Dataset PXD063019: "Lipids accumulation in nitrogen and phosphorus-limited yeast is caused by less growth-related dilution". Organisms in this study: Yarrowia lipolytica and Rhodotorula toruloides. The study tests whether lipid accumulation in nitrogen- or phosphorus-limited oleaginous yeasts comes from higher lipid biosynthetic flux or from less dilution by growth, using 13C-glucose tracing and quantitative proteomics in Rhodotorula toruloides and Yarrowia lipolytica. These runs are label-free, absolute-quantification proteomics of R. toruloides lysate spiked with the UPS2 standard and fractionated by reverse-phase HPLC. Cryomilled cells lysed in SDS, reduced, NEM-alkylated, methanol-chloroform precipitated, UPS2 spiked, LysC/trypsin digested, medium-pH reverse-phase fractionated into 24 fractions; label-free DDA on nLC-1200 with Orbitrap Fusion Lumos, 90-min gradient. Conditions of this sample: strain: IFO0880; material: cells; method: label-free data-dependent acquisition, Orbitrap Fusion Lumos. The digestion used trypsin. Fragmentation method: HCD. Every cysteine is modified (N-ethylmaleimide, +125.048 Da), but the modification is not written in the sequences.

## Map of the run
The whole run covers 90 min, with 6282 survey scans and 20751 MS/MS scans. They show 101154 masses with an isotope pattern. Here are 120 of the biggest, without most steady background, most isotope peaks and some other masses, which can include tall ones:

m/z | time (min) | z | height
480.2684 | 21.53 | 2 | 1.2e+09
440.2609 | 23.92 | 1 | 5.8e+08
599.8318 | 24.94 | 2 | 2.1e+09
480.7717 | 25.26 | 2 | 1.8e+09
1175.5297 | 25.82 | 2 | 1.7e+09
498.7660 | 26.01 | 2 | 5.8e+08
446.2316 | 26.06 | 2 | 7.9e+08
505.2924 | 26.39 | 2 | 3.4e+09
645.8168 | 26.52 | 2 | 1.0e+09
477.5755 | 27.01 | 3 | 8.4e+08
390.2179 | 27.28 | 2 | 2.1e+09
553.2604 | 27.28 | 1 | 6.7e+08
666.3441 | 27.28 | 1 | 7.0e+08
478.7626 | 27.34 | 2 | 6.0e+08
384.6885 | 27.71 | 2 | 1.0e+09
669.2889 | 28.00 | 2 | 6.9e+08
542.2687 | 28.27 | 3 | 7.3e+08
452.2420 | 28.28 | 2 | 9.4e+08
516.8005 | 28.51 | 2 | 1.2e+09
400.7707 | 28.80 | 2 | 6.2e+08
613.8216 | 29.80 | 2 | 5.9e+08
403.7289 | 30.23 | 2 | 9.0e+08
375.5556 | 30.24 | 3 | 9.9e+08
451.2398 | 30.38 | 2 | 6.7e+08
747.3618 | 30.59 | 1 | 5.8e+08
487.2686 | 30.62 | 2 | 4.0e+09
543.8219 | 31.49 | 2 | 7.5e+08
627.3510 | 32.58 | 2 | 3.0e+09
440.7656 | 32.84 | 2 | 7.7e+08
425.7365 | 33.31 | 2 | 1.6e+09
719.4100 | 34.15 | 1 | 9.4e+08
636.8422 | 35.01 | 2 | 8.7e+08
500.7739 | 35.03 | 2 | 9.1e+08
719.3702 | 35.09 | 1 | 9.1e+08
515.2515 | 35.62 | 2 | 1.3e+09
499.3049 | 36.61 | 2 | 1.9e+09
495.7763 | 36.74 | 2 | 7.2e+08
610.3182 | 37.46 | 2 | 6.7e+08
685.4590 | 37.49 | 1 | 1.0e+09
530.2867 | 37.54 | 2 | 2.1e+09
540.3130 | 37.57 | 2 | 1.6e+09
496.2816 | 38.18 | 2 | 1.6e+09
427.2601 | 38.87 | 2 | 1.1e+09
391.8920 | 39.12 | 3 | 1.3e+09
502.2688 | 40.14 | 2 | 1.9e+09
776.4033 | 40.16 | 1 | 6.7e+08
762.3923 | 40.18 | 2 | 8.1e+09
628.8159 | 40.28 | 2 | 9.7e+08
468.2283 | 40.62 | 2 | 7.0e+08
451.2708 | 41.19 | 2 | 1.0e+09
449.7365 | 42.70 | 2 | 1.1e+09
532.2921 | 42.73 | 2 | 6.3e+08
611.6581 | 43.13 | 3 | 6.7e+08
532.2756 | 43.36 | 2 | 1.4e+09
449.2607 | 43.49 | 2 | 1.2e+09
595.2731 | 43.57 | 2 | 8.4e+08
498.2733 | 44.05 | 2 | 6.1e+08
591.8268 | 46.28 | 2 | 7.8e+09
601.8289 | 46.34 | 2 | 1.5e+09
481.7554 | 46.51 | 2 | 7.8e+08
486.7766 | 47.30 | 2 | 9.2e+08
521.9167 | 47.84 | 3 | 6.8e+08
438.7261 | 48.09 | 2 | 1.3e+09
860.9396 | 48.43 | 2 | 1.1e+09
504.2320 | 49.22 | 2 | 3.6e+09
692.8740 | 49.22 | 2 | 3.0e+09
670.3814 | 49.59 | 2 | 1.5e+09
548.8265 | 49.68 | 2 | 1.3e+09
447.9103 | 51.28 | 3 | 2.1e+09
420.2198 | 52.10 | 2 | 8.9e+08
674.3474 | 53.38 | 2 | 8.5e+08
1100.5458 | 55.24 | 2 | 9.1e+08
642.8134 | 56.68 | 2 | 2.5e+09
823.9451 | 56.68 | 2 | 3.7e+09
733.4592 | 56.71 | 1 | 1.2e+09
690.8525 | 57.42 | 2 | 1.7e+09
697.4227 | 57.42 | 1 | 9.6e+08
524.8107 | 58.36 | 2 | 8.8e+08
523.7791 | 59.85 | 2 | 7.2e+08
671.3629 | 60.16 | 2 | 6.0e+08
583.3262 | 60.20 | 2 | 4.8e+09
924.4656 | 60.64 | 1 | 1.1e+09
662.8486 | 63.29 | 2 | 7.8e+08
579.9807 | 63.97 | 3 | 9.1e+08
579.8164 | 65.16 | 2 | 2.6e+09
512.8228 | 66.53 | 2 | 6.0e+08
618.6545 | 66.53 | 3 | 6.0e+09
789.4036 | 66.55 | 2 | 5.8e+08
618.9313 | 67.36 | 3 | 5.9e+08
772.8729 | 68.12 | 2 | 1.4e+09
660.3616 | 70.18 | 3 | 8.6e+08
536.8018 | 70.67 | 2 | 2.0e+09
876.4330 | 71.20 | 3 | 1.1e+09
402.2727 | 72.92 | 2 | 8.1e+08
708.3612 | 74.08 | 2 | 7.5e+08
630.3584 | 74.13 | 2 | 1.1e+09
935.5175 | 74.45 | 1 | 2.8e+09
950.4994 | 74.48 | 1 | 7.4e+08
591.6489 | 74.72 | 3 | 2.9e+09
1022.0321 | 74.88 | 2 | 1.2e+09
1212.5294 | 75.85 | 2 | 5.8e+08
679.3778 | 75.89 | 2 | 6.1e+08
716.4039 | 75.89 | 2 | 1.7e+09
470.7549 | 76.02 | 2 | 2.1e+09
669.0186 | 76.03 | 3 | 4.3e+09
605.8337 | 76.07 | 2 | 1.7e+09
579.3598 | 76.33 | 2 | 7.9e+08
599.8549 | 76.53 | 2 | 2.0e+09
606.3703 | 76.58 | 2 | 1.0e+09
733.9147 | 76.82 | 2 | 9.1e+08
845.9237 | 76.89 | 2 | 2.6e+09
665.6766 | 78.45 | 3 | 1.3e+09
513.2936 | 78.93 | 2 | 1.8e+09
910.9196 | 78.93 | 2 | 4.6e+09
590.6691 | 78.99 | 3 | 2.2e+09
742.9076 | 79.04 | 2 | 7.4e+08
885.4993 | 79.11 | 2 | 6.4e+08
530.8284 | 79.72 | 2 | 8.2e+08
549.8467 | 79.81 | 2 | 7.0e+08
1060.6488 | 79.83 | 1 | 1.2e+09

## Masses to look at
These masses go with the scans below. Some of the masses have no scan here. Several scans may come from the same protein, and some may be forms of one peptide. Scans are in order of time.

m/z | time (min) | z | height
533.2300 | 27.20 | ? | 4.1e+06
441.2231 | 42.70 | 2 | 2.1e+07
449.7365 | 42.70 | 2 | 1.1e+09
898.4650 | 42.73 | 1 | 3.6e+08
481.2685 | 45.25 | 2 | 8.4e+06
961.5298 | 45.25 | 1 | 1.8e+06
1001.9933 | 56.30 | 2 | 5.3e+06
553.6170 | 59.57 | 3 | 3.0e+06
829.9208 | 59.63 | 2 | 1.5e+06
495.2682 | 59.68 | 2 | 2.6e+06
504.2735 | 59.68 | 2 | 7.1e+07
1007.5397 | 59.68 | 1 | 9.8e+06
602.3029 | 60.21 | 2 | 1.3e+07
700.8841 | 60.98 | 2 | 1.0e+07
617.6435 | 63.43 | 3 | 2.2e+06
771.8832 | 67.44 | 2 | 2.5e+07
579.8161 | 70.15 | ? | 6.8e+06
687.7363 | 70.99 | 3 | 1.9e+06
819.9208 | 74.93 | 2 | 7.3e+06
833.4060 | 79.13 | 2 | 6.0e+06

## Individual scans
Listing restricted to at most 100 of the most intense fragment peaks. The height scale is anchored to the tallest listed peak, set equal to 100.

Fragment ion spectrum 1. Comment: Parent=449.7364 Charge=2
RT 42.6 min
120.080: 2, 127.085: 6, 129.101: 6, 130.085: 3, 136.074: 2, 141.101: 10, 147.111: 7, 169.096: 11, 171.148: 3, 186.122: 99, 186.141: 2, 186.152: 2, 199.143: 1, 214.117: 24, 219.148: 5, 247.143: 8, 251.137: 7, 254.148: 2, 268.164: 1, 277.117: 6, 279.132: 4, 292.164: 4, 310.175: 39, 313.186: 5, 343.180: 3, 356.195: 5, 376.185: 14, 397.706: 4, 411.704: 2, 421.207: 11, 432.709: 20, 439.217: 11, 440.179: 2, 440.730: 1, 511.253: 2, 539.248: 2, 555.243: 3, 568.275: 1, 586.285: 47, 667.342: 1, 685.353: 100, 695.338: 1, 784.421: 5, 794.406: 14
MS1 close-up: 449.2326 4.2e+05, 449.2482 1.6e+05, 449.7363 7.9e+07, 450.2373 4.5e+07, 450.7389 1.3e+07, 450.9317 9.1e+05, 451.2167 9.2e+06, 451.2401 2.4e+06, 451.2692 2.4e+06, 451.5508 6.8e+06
What it could be:
1. NVVFEYK, 99%
Protein: ATP synthase subunit 5, mitochondrial (RHTO0S_06e10308g, A0A061AY40)
Assigned peaks: 147.111: y1 | 310.175: y2 | 439.217: y3 | 586.285: y4 | 685.353: y5 | 343.180: y5(2+) | 784.421: y6 | 214.117: b2 | 313.186: b3 | 129.101: y1-18 | 130.085: y1-17 | 292.164: y2-18 | 421.207: y3-18 | 568.275: y4-18 | 667.342: y5-18 | 186.122: a2 | 440.730: precursor-18(2+) | 171.148: VV-28 internal | 199.143: VV internal | 219.148: VF-28 internal | 247.143: VF internal | 277.117: FE internal | 376.185: VFE internal | 440.179: FEY internal | 539.248: VFEY internal | 120.080: Imm-F | 136.074: Imm-Y

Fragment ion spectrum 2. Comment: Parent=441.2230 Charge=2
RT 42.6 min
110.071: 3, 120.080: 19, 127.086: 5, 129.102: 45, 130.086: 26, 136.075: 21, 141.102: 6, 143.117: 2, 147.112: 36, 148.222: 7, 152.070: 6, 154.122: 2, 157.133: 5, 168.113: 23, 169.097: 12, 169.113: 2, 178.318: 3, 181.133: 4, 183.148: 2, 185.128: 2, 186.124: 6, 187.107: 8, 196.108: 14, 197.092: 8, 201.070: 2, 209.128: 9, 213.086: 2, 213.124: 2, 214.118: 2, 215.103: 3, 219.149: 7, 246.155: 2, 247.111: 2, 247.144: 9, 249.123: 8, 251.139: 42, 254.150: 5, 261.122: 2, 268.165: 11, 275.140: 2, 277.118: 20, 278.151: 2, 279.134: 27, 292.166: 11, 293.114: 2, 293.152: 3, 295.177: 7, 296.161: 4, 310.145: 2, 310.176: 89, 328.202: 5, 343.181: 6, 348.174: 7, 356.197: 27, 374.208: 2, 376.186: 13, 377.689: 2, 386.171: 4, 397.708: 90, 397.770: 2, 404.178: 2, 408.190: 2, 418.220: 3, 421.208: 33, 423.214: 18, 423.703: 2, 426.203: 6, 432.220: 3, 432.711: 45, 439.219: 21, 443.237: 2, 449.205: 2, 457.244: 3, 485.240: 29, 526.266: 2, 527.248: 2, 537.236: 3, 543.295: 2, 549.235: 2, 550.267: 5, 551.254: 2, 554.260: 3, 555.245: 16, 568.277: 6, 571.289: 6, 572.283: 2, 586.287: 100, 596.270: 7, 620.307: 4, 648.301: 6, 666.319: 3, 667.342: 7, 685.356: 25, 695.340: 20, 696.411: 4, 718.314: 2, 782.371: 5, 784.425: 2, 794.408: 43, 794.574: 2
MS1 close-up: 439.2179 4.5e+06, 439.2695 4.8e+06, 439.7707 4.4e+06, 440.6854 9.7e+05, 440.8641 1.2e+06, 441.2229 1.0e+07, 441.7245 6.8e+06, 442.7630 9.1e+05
Relative to scan 1, this peptide measures about 17.03 Da lighter. The peaks in common include that scan's y1, y2, y3, y4, y5, y5(2+) and y6. Moved by the same mass: that scan's b2 to 197.092, b3 to 296.161.
What it could be:
1. N(-17.03)VVFEYK, 90%
Protein: ATP synthase subunit 5, mitochondrial (RHTO0S_06e10308g, A0A061AY40)
Assigned peaks: 147.112: y1 | 310.176: y2 | 439.219: y3 | 586.287: y4 | 685.356: y5 | 343.181: y5(2+) | 784.425: y6 | 197.092: b2 | 296.161: b3 | 129.102: y1-18 | 130.086: y1-17 | 292.166: y2-18 | 293.152: y2-17 | 421.208: y3-18 | 568.277: y4-18 | 667.342: y5-18 | 278.151: b3-18 | 279.134: b3-17 | 426.203: b4-17 | 554.260: b5-18 | 555.245: b5-17 | 718.314: b6-17 | 169.097: a2 | 268.165: a3 | 432.220: precursor-18(2+) | 432.711: precursor-17(2+) | 219.149: VF-28 internal | 247.144: VF internal | 249.123: FE-28 internal | 277.118: FE internal | 293.114: EY internal | 376.186: VFE internal | 120.080: Imm-F | 136.075: Imm-Y

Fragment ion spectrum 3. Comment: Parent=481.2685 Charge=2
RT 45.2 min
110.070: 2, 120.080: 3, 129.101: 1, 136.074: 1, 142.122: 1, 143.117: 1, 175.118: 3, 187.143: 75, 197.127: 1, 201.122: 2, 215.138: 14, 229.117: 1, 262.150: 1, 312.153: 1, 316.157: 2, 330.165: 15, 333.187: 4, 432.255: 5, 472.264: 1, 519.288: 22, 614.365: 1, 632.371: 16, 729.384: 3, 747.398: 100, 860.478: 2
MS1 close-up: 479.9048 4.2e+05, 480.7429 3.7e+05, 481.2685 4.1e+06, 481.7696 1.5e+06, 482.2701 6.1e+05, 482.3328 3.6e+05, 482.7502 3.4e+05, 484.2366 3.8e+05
What it could be:
1. TIDLSVASR, 99%
Protein: ATP synthase subunit 5, mitochondrial (RHTO0S_06e10308g, A0A061AY40)
Assigned peaks: 175.118: y1 | 262.150: y2 | 333.187: y3 | 432.255: y4 | 519.288: y5 | 632.371: y6 | 747.398: y7 | 860.478: y8 | 215.138: b2 | 330.165: b3 | 316.157: y3-17 | 614.365: y6-18 | 729.384: y7-18 | 197.127: b2-18 | 312.153: b3-18 | 187.143: a2 | 472.264: precursor-18(2+) | 201.122: LS internal | 229.117: ID internal

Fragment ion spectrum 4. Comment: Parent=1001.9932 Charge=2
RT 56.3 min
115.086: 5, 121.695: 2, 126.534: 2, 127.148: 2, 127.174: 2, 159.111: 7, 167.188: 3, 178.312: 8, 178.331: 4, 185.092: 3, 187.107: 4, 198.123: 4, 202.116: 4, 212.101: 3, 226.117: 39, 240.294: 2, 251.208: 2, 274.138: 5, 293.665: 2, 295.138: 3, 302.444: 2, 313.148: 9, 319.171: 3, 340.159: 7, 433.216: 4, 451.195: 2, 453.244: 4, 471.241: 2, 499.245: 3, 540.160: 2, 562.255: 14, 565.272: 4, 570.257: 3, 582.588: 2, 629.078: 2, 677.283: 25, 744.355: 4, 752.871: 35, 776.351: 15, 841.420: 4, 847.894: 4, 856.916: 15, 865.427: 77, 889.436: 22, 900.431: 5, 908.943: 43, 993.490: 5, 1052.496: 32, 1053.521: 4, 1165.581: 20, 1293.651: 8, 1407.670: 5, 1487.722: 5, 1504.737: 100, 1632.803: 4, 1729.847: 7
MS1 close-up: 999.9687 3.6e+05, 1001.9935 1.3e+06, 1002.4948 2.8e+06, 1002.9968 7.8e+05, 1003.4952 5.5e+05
What it could be:
1. SVSPQPNQLYLVDENSGR, 99%
Protein: Senescence-associated protein-domain containing protein (AAT19DRAFT_16501, A0A2T0A3J0)
Assigned peaks: 319.171: y3 | 433.216: y4 | 562.255: y5 | 677.283: y6 | 776.351: y7 | 889.436: y8 | 1052.496: y9 | 1165.581: y10 | 1293.651: y11 | 1407.670: y12 | 1504.737: y13 | 752.871: y13(2+) | 1632.803: y14 | 1729.847: y15 | 865.427: y15(2+) | 908.943: y16(2+) | 187.107: b2 | 274.138: b3 | 499.245: b5 | 1487.722: y13-17 | 744.355: y13-17(2+) | 856.916: y15-17(2+) | 900.431: y16-17(2+) | 159.111: a2 | 993.490: precursor-17(2+) | 185.092: SP internal | 198.123: PQ-28 internal | 212.101: PN internal | 226.117: PQ internal | 295.138: SPQ-18 internal | 313.148: SPQ internal | 340.159: QPN internal | 453.244: PNQL internal | 565.272: PQPNQ internal

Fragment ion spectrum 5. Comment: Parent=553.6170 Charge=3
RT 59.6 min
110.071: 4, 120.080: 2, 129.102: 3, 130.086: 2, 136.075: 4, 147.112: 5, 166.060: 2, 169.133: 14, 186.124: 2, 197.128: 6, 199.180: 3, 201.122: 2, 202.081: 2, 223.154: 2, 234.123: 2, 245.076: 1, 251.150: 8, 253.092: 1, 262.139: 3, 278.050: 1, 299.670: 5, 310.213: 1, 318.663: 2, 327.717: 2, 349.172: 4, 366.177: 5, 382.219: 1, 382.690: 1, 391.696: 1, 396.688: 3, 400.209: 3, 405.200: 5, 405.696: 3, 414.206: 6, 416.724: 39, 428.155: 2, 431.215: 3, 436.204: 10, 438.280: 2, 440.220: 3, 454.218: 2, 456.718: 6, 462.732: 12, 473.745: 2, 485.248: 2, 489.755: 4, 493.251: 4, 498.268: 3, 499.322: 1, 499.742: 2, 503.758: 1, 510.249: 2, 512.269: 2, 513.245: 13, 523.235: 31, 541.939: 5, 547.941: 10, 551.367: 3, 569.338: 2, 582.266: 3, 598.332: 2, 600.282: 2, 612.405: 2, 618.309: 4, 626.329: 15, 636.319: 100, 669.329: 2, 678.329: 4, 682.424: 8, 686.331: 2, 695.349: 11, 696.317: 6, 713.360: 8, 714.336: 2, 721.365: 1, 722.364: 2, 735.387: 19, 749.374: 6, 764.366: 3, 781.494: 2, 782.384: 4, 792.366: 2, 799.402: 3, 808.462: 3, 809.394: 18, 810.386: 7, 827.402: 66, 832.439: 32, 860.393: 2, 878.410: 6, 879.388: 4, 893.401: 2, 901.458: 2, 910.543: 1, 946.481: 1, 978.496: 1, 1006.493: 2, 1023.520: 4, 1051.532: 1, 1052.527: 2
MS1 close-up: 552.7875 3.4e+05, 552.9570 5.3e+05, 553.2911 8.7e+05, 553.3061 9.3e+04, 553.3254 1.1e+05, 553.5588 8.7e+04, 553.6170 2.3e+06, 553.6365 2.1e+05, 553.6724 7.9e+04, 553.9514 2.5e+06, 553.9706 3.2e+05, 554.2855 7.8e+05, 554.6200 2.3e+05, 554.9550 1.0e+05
What it could be:
1. IHDFLSNPVLSSSDK, 99%
Protein: ATP synthase subunit 5, mitochondrial (RHTO0S_06e10308g, A0A061AY40)
Assigned peaks: 147.112: y1 | 262.139: y2 | 349.172: y3 | 436.204: y4 | 523.235: y5 | 636.319: y6 | 318.663: y6(2+) | 735.387: y7 | 832.439: y8 | 416.724: y8(2+) | 946.481: y9 | 473.745: y9(2+) | 251.150: b2 | 366.177: b3 | 513.245: b4 | 626.329: b5 | 713.360: b6 | 827.402: b7 | 414.206: b7(2+) | 462.732: b8(2+) | 1023.520: b9 | 512.269: b9(2+) | 129.102: y1-18 | 130.086: y1-17 | 618.309: y6-18 | 695.349: b6-18 | 809.394: b7-18 | 405.200: b7-18(2+) | 405.696: b7-17(2+) | 454.218: b8-17(2+) | 1006.493: b9-17 | 223.154: a2 | 485.248: a4 | 598.332: a5 | 547.941: precursor-17(3+) | 169.133: PV-28 internal | 197.128: PV internal | 201.122: LS internal | 202.081: SN internal | 253.092: HD internal | 310.213: PVL internal | 110.071: Imm-H | 120.080: Imm-F

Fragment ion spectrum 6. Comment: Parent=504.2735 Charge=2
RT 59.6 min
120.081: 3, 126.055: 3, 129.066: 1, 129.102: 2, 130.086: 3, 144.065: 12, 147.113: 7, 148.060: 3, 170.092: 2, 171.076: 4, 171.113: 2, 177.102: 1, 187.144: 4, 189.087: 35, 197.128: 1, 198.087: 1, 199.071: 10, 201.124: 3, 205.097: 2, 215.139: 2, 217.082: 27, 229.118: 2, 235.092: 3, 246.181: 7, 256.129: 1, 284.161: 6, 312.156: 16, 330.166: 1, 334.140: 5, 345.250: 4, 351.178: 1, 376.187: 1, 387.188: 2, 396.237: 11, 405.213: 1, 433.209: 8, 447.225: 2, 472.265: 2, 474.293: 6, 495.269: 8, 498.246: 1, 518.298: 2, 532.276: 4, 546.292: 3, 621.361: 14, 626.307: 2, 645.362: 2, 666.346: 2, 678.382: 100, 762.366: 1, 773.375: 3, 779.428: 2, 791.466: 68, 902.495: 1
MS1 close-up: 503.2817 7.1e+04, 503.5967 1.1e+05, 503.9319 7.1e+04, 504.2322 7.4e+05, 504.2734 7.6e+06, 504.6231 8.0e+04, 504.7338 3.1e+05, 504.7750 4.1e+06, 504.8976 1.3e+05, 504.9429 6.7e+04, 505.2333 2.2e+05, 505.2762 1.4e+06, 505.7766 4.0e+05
What it could be:
1. DTLGFEVVK, 99%
Protein: RHTO0S02e12552g1_1 (RHTO0S_02e12552g, A0A061AJD5)
Assigned peaks: 147.113: y1 | 246.181: y2 | 345.250: y3 | 474.293: y4 | 621.361: y5 | 678.382: y6 | 791.466: y7 | 396.237: y7(2+) | 217.082: b2 | 330.166: b3 | 387.188: b4 | 762.366: b7 | 129.102: y1-18 | 130.086: y1-17 | 199.071: b2-18 | 312.156: b3-18 | 189.087: a2 | 495.269: precursor-18(2+) | 171.113: LG internal | 177.102: GF-28 internal | 187.144: TL-28 internal | 197.128: TL-18 internal | 201.124: EV-28 internal | 205.097: GF internal | 215.139: TL internal | 229.118: EV internal | 334.140: GFE internal | 376.187: FEV internal | 433.209: GFEV internal | 447.225: LGFE internal | 120.081: Imm-F

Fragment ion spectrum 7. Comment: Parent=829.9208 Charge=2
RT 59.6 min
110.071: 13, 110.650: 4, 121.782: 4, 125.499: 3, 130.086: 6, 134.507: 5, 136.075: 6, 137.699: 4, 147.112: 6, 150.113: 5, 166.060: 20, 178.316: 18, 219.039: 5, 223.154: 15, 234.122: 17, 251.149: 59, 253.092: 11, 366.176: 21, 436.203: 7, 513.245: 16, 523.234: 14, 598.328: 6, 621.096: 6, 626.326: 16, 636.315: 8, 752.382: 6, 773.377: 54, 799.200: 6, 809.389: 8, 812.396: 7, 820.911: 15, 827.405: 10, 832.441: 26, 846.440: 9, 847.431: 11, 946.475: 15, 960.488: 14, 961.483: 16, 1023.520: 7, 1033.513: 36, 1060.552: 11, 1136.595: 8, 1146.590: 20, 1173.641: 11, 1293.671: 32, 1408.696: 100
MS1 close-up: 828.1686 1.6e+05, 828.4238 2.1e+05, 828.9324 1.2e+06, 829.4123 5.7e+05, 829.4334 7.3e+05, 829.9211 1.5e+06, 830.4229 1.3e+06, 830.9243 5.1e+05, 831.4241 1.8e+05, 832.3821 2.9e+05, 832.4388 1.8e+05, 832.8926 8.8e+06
Same neutral mass as scan 5, in a different charge state and at about the same time. Shared peaks include scan 5's b7, b9, y1, y4, y5, y6, y8 and y9.
What it could be:
1. IHDFLSNPVLSSSDK, 99%
Protein: ATP synthase subunit 5, mitochondrial (RHTO0S_06e10308g, A0A061AY40)
Assigned peaks: 147.112: y1 | 436.203: y4 | 523.234: y5 | 636.315: y6 | 832.441: y8 | 946.475: y9 | 1033.513: y10 | 1146.590: y11 | 1293.671: y12 | 1408.696: y13 | 773.377: y14(2+) | 251.149: b2 | 366.176: b3 | 513.245: b4 | 626.326: b5 | 827.405: b7 | 1023.520: b9 | 1136.595: b10 | 130.086: y1-17 | 809.389: b7-18 | 223.154: a2 | 598.328: a5 | 820.911: precursor-18(2+) | 253.092: HD internal | 110.071: Imm-H

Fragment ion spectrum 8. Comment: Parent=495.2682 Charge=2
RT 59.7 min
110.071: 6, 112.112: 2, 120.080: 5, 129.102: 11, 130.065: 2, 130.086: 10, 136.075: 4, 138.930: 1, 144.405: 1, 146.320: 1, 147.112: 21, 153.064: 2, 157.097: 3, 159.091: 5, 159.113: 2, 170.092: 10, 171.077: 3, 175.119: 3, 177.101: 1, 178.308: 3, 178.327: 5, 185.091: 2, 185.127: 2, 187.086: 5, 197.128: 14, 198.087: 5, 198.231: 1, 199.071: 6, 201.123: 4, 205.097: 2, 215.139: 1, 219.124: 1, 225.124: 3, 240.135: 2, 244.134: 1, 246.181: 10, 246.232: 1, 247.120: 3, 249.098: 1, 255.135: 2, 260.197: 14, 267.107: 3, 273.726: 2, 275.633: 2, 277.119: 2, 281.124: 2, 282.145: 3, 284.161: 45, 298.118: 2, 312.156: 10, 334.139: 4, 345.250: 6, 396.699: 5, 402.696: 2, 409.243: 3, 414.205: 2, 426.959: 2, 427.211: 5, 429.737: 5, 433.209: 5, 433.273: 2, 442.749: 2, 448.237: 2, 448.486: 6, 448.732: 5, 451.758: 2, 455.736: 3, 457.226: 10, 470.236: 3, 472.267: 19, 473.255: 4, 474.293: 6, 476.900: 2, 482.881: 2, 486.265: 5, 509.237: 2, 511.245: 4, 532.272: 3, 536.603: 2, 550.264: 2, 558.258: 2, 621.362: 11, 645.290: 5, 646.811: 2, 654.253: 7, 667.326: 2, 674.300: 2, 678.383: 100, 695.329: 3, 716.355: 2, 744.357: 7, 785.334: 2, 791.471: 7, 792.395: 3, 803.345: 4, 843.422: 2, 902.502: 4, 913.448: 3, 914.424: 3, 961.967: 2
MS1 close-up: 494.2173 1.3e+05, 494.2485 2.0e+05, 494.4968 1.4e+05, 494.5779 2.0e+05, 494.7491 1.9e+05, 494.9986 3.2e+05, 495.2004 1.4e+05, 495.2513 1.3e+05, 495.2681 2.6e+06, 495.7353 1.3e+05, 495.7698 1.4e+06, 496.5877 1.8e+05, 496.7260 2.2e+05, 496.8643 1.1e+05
Relative to scan 6, the neutral mass is about 18.01 Da lighter. Shared peaks include scan 6's y1, y2, y3, y4, y5, y6 and y7. Moved by the same mass: that scan's b2 to 199.071, b3 to 312.156, b7 to 744.357.
What it could be:
1. DT(-18.01)LGFEVVK, 50%
2. D(-18.01)TLGFEVVK, 40%
These differ only in where the modification sits.
Protein: RHTO0S02e12552g1_1 (RHTO0S_02e12552g, A0A061AJD5)
Assigned peaks, taking the likeliest candidate: 147.112: y1 | 246.181: y2 | 345.250: y3 | 474.293: y4 | 621.362: y5 | 678.383: y6 | 791.471: y7 | 199.071: b2 | 312.156: b3 | 645.290: b6 | 744.357: b7 | 843.422: b8 | 129.102: y1-18 | 130.086: y1-17 | 171.077: a2 | 284.161: a3 | 486.265: precursor-18(2+) | 177.101: GF-28 internal | 197.128: T(-18.01)L internal | 205.097: GF internal | 277.119: FE internal | 334.139: GFE internal | 433.209: GFEV internal | 120.080: Imm-F

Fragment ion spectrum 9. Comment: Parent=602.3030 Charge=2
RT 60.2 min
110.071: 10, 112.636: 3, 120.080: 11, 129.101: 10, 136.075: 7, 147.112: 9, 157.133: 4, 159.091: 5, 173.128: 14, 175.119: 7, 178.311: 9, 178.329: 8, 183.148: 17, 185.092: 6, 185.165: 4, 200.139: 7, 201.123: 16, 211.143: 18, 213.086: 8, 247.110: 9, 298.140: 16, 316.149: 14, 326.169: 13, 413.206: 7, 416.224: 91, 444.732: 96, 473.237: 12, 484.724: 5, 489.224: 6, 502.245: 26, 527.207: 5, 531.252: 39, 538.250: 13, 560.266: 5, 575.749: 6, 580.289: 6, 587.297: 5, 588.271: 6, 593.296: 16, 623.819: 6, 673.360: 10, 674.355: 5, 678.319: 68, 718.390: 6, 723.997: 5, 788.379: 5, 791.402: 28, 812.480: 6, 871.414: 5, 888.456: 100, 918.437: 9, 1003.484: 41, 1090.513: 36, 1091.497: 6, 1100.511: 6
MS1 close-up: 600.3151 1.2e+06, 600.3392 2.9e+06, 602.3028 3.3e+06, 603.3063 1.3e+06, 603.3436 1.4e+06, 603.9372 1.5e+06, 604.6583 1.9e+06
What it could be:
1. ISDPLFDPSGR, 99%
Protein: Uncharacterized protein (AAT19DRAFT_9818, A0A2T0A144)
Assigned peaks: 175.119: y1 | 416.224: y4 | 531.252: y5 | 678.319: y6 | 791.402: y7 | 888.456: y8 | 444.732: y8(2+) | 1003.484: y9 | 502.245: y9(2+) | 1090.513: y10 | 201.123: b2 | 316.149: b3 | 413.206: b4 | 673.360: b6 | 788.379: b7 | 298.140: b3-18 | 173.128: a2 | 593.296: precursor-18(2+) | 183.148: PL-28 internal | 185.092: PS internal | 211.143: PL internal | 213.086: DP internal | 326.169: DPL internal | 473.237: DPLF internal | 120.080: Imm-F

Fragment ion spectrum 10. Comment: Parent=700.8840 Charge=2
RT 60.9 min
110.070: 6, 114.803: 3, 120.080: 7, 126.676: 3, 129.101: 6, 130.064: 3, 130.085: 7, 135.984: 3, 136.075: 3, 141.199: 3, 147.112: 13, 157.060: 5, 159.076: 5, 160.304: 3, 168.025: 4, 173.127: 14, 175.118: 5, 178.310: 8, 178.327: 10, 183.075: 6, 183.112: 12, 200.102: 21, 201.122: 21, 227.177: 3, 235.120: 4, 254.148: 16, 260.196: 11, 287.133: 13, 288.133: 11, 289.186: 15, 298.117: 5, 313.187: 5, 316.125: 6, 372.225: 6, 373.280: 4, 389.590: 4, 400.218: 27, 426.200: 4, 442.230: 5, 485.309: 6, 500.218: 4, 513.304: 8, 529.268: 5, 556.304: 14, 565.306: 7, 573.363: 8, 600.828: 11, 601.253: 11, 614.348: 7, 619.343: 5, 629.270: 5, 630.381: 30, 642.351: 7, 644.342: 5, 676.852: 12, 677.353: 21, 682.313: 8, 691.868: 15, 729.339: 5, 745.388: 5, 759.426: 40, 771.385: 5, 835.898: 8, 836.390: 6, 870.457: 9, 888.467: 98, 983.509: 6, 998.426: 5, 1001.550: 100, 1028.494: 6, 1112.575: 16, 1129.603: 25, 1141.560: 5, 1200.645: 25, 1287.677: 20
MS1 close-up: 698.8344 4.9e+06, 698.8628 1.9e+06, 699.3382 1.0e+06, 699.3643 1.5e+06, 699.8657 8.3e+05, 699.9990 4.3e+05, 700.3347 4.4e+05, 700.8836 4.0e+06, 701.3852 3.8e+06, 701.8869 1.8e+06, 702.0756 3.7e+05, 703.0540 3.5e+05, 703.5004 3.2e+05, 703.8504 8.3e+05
What it could be:
1. LSAQLEEGAEILK, 99%
Protein: DNA ligase (FGENESH: predicted gene_15.148, A0A0K3CUP6)
Assigned peaks: 147.112: y1 | 260.196: y2 | 373.280: y3 | 573.363: y5 | 630.381: y6 | 759.426: y7 | 888.467: y8 | 1001.550: y9 | 1129.603: y10 | 565.306: y10(2+) | 1200.645: y11 | 600.828: y11(2+) | 1287.677: y12 | 644.342: y12(2+) | 201.122: b2 | 400.218: b4 | 513.304: b5 | 642.351: b6 | 771.385: b7 | 1028.494: b10 | 1141.560: b11 | 129.101: y1-18 | 130.085: y1-17 | 870.457: y8-18 | 1112.575: y10-17 | 556.304: y10-18(2+) | 183.112: b2-18 | 254.148: b3-18 | 173.127: a2 | 372.225: a4 | 485.309: a5 | 614.348: a6 | 691.868: precursor-18(2+) | 159.076: SA internal | 200.102: AQ internal | 227.177: IL internal | 287.133: SAQ internal | 313.187: AQL internal | 442.230: AQLE internal

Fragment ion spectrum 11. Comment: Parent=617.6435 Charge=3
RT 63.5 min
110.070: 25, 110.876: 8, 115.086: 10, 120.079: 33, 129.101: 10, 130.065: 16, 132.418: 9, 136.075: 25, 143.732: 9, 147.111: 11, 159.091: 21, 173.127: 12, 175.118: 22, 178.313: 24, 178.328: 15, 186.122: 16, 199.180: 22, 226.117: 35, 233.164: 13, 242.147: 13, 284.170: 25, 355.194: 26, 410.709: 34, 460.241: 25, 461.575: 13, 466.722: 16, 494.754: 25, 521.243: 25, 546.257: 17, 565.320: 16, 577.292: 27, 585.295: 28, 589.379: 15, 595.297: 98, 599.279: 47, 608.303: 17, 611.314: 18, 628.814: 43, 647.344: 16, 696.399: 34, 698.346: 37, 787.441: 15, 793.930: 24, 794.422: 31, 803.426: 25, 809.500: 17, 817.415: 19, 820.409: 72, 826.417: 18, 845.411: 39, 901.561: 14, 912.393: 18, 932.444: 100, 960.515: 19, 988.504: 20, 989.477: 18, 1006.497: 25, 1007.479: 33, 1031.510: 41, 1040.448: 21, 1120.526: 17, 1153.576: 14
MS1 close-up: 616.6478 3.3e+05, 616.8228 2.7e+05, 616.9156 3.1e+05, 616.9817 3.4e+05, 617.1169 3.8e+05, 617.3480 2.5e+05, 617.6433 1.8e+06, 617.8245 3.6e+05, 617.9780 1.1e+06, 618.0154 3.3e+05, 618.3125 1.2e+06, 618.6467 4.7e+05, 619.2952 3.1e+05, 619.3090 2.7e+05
What it could be:
1. HGLTWPQVSFVAEDHK, 99%
Protein: RHTO0S02e12552g1_1 (RHTO0S_02e12552g, A0A061AJD5)
Assigned peaks: 147.111: y1 | 284.170: y2 | 599.279: y5 | 698.346: y6 | 845.411: y7 | 932.444: y8 | 466.722: y8(2+) | 1031.510: y9 | 628.814: y11(2+) | 595.297: b5 | 820.409: b7 | 410.709: b7(2+) | 460.241: b8(2+) | 1006.497: b9 | 1153.576: b10 | 577.292: b10(2+) | 129.101: y1-18 | 988.504: b9-18 | 989.477: b9-17 | 494.754: b9-18(2+) | 226.117: PQ internal | 110.070: Imm-H | 120.079: Imm-F | 159.091: Imm-W

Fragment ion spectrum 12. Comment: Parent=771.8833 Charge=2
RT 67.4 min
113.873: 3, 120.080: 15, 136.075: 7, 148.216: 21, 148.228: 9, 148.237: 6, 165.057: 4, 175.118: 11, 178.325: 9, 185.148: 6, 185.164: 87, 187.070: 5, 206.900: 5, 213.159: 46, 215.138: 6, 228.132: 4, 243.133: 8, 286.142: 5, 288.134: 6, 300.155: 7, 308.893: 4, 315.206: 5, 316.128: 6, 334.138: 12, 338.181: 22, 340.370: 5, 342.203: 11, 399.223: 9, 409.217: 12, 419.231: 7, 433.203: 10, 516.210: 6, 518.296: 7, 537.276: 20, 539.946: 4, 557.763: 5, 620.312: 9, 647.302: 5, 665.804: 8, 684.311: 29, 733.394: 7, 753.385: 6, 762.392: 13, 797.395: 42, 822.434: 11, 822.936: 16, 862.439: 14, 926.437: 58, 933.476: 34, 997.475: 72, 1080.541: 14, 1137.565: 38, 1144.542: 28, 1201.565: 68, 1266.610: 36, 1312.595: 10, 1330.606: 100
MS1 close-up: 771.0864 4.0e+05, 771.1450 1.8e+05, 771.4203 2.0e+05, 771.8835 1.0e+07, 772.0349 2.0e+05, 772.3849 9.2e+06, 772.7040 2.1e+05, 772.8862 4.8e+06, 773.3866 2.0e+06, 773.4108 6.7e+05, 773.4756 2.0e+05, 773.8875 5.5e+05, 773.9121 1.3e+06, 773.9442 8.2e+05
What it could be:
1. VIEGFAELM(+15.99)QAYR, 99%
Protein: ATP synthase subunit 5, mitochondrial (RHTO0S_06e10308g, A0A061AY40)
Assigned peaks: 175.118: y1 | 338.181: y2 | 409.217: y3 | 537.276: y4 | 684.311: y5 | 797.395: y6 | 926.437: y7 | 997.475: y8 | 1144.542: y9 | 1201.565: y10 | 1330.606: y11 | 665.804: y11(2+) | 213.159: b2 | 342.203: b3 | 399.223: b4 | 620.312: y5-64 | 733.394: y6-64 | 862.439: y7-64 | 933.476: y8-64 | 1080.541: y9-64 | 1137.565: y10-64 | 1266.610: y11-64 | 1312.595: y11-18 | 185.164: a2 | 187.070: EG internal | 215.138: IE-28 internal | 243.133: IE internal | 300.155: IEG internal | 316.128: EGF-18 internal | 334.138: EGF internal | 120.080: Imm-F | 136.075: Imm-Y

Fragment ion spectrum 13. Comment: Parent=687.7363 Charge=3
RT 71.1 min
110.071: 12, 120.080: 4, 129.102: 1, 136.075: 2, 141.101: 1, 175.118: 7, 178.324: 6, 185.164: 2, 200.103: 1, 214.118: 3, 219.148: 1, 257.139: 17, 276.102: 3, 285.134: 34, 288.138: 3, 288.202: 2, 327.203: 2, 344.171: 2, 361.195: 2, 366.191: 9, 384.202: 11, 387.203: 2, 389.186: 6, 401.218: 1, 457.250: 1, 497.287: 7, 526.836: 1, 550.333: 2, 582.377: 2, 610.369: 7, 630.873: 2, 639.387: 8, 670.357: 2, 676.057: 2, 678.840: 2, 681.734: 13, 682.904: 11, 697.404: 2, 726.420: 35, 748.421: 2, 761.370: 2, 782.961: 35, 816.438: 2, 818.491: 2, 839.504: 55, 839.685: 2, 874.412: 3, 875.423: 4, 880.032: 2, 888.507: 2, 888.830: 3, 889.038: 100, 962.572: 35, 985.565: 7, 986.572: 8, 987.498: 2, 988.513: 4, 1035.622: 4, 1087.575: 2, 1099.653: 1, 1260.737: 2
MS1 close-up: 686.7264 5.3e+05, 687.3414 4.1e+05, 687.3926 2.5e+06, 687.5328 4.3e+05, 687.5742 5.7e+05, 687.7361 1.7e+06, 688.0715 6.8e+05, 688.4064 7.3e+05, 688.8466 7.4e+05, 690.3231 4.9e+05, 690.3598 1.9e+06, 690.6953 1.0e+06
What it could be:
1. HFVLLSSPQPTSLRPLLR, 99%
Protein: Trafficking protein particle complex subunit (FGENESH: predicted gene_3.400, A0A0K3CB19)
Assigned peaks: 175.118: y1 | 288.202: y2 | 526.836: y9(2+) | 639.387: y11(2+) | 682.904: y12(2+) | 726.420: y13(2+) | 782.961: y14(2+) | 839.504: y15(2+) | 889.038: y16(2+) | 962.572: y17(2+) | 285.134: b2 | 384.202: b3 | 497.287: b4 | 610.369: b5 | 697.404: b6 | 1035.622: y9-17 | 1260.737: y11-17 | 630.873: y11-17(2+) | 880.032: y16-18(2+) | 366.191: b3-18 | 257.139: a2 | 582.377: a5 | 681.734: precursor-18(3+) | 110.071: Imm-H | 120.080: Imm-F

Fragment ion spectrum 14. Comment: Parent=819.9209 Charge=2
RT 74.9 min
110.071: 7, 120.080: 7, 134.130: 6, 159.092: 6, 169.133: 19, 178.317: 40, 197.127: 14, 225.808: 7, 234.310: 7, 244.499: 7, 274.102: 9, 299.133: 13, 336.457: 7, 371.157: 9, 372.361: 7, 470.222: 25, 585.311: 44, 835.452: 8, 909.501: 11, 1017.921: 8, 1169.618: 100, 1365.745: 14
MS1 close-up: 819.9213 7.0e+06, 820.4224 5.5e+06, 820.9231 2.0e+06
What it could be:
1. SGEPVPYAALTATFSK, 90%
Protein: DNA ligase (FGENESH: predicted gene_15.148, A0A0K3CUP6)
Assigned peaks: 909.501: y9 | 1169.618: y11 | 585.311: y11(2+) | 1365.745: y13 | 274.102: b3 | 371.157: b4 | 470.222: b5 | 169.133: PV-28 internal | 197.127: PV internal | 120.080: Imm-F

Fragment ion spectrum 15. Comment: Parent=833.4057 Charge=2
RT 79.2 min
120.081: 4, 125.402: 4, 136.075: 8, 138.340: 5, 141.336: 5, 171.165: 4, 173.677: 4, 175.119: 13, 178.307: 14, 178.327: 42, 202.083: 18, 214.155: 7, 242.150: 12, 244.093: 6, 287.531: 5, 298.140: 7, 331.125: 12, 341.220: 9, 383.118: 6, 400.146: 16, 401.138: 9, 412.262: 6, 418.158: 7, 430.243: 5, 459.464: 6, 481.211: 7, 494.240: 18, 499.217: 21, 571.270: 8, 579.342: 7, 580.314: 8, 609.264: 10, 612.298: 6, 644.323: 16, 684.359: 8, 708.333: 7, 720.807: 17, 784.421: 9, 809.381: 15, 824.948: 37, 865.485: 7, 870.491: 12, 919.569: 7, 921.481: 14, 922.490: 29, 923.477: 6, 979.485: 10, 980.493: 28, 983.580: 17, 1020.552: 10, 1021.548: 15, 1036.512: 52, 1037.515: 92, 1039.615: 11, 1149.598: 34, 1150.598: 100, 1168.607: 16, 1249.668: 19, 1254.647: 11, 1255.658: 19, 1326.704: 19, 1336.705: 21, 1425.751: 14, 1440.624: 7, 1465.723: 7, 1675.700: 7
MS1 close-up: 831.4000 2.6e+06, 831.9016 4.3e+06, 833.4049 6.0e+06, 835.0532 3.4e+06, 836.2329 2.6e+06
What it could be:
1. SNESVLGGLTVDFGDR, 99%
Protein: ATP synthase subunit 5, mitochondrial (RHTO0S_06e10308g, A0A061AY40)
Assigned peaks: 175.119: y1 | 494.240: y4 | 609.264: y5 | 708.333: y6 | 809.381: y7 | 979.485: y9 | 1036.512: y10 | 1149.598: y11 | 202.083: b2 | 331.125: b3 | 418.158: b4 | 400.146: b4-18 | 499.217: b5-18 | 612.298: b6-18 | 341.220: LGGL internal | 120.081: Imm-F

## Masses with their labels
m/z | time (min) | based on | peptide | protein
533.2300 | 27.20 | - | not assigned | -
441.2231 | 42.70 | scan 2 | N(-17.03)VVFEYK | ATP synthase subunit 5, mitochondrial (A0A061AY40)
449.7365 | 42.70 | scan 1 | NVVFEYK | ATP synthase subunit 5, mitochondrial (A0A061AY40)
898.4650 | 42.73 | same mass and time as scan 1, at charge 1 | NVVFEYK | ATP synthase subunit 5, mitochondrial (A0A061AY40)
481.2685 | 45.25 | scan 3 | TIDLSVASR | ATP synthase subunit 5, mitochondrial (A0A061AY40)
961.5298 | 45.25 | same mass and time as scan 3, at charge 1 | TIDLSVASR | ATP synthase subunit 5, mitochondrial (A0A061AY40)
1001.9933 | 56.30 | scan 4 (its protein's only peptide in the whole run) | SVSPQPNQLYLVDENSGR | Senescence-associated protein-domain containing protein (A0A2T0A3J0) (rests on one peptide)
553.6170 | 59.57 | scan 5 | IHDFLSNPVLSSSDK | ATP synthase subunit 5, mitochondrial (A0A061AY40)
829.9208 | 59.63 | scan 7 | IHDFLSNPVLSSSDK | ATP synthase subunit 5, mitochondrial (A0A061AY40)
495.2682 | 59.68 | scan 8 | DT(-18.01)LGFEVVK (site uncertain) | RHTO0S02e12552g1_1 (A0A061AJD5)
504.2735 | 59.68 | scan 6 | DTLGFEVVK | RHTO0S02e12552g1_1 (A0A061AJD5)
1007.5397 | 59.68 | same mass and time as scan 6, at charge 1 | DTLGFEVVK | RHTO0S02e12552g1_1 (A0A061AJD5)
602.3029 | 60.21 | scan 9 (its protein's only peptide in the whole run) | ISDPLFDPSGR | Uncharacterized protein (A0A2T0A144) (rests on one peptide)
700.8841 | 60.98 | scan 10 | LSAQLEEGAEILK | DNA ligase (A0A0K3CUP6)
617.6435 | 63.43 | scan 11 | HGLTWPQVSFVAEDHK | RHTO0S02e12552g1_1 (A0A061AJD5)
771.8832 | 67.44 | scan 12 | VIEGFAELM(+15.99)QAYR | ATP synthase subunit 5, mitochondrial (A0A061AY40)
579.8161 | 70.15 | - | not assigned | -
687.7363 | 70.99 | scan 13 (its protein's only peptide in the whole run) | HFVLLSSPQPTSLRPLLR | Trafficking protein particle complex subunit (A0A0K3CB19) (rests on one peptide)
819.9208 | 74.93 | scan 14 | SGEPVPYAALTATFSK | DNA ligase (A0A0K3CUP6)
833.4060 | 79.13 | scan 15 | SNESVLGGLTVDFGDR | ATP synthase subunit 5, mitochondrial (A0A061AY40)

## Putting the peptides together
- Scans 1, 2, 3, 5, 7, 12 and 15: 5 peptides of ATP synthase subunit 5, mitochondrial (RHTO0S_06e10308g, A0A061AY40). These scans cover residues 68-82, 121-133 and 169-200 of its 212 residues.
- Scans 6, 8 and 11: 2 peptides of RHTO0S02e12552g1_1 (RHTO0S_02e12552g, A0A061AJD5). These scans cover residues 34-49 and 124-132 of its 152 residues.
- Scans 10 and 14: 2 peptides of DNA ligase (FGENESH: predicted gene_15.148, A0A0K3CUP6). These scans cover residues 242-257 and 443-455 of its 872 residues.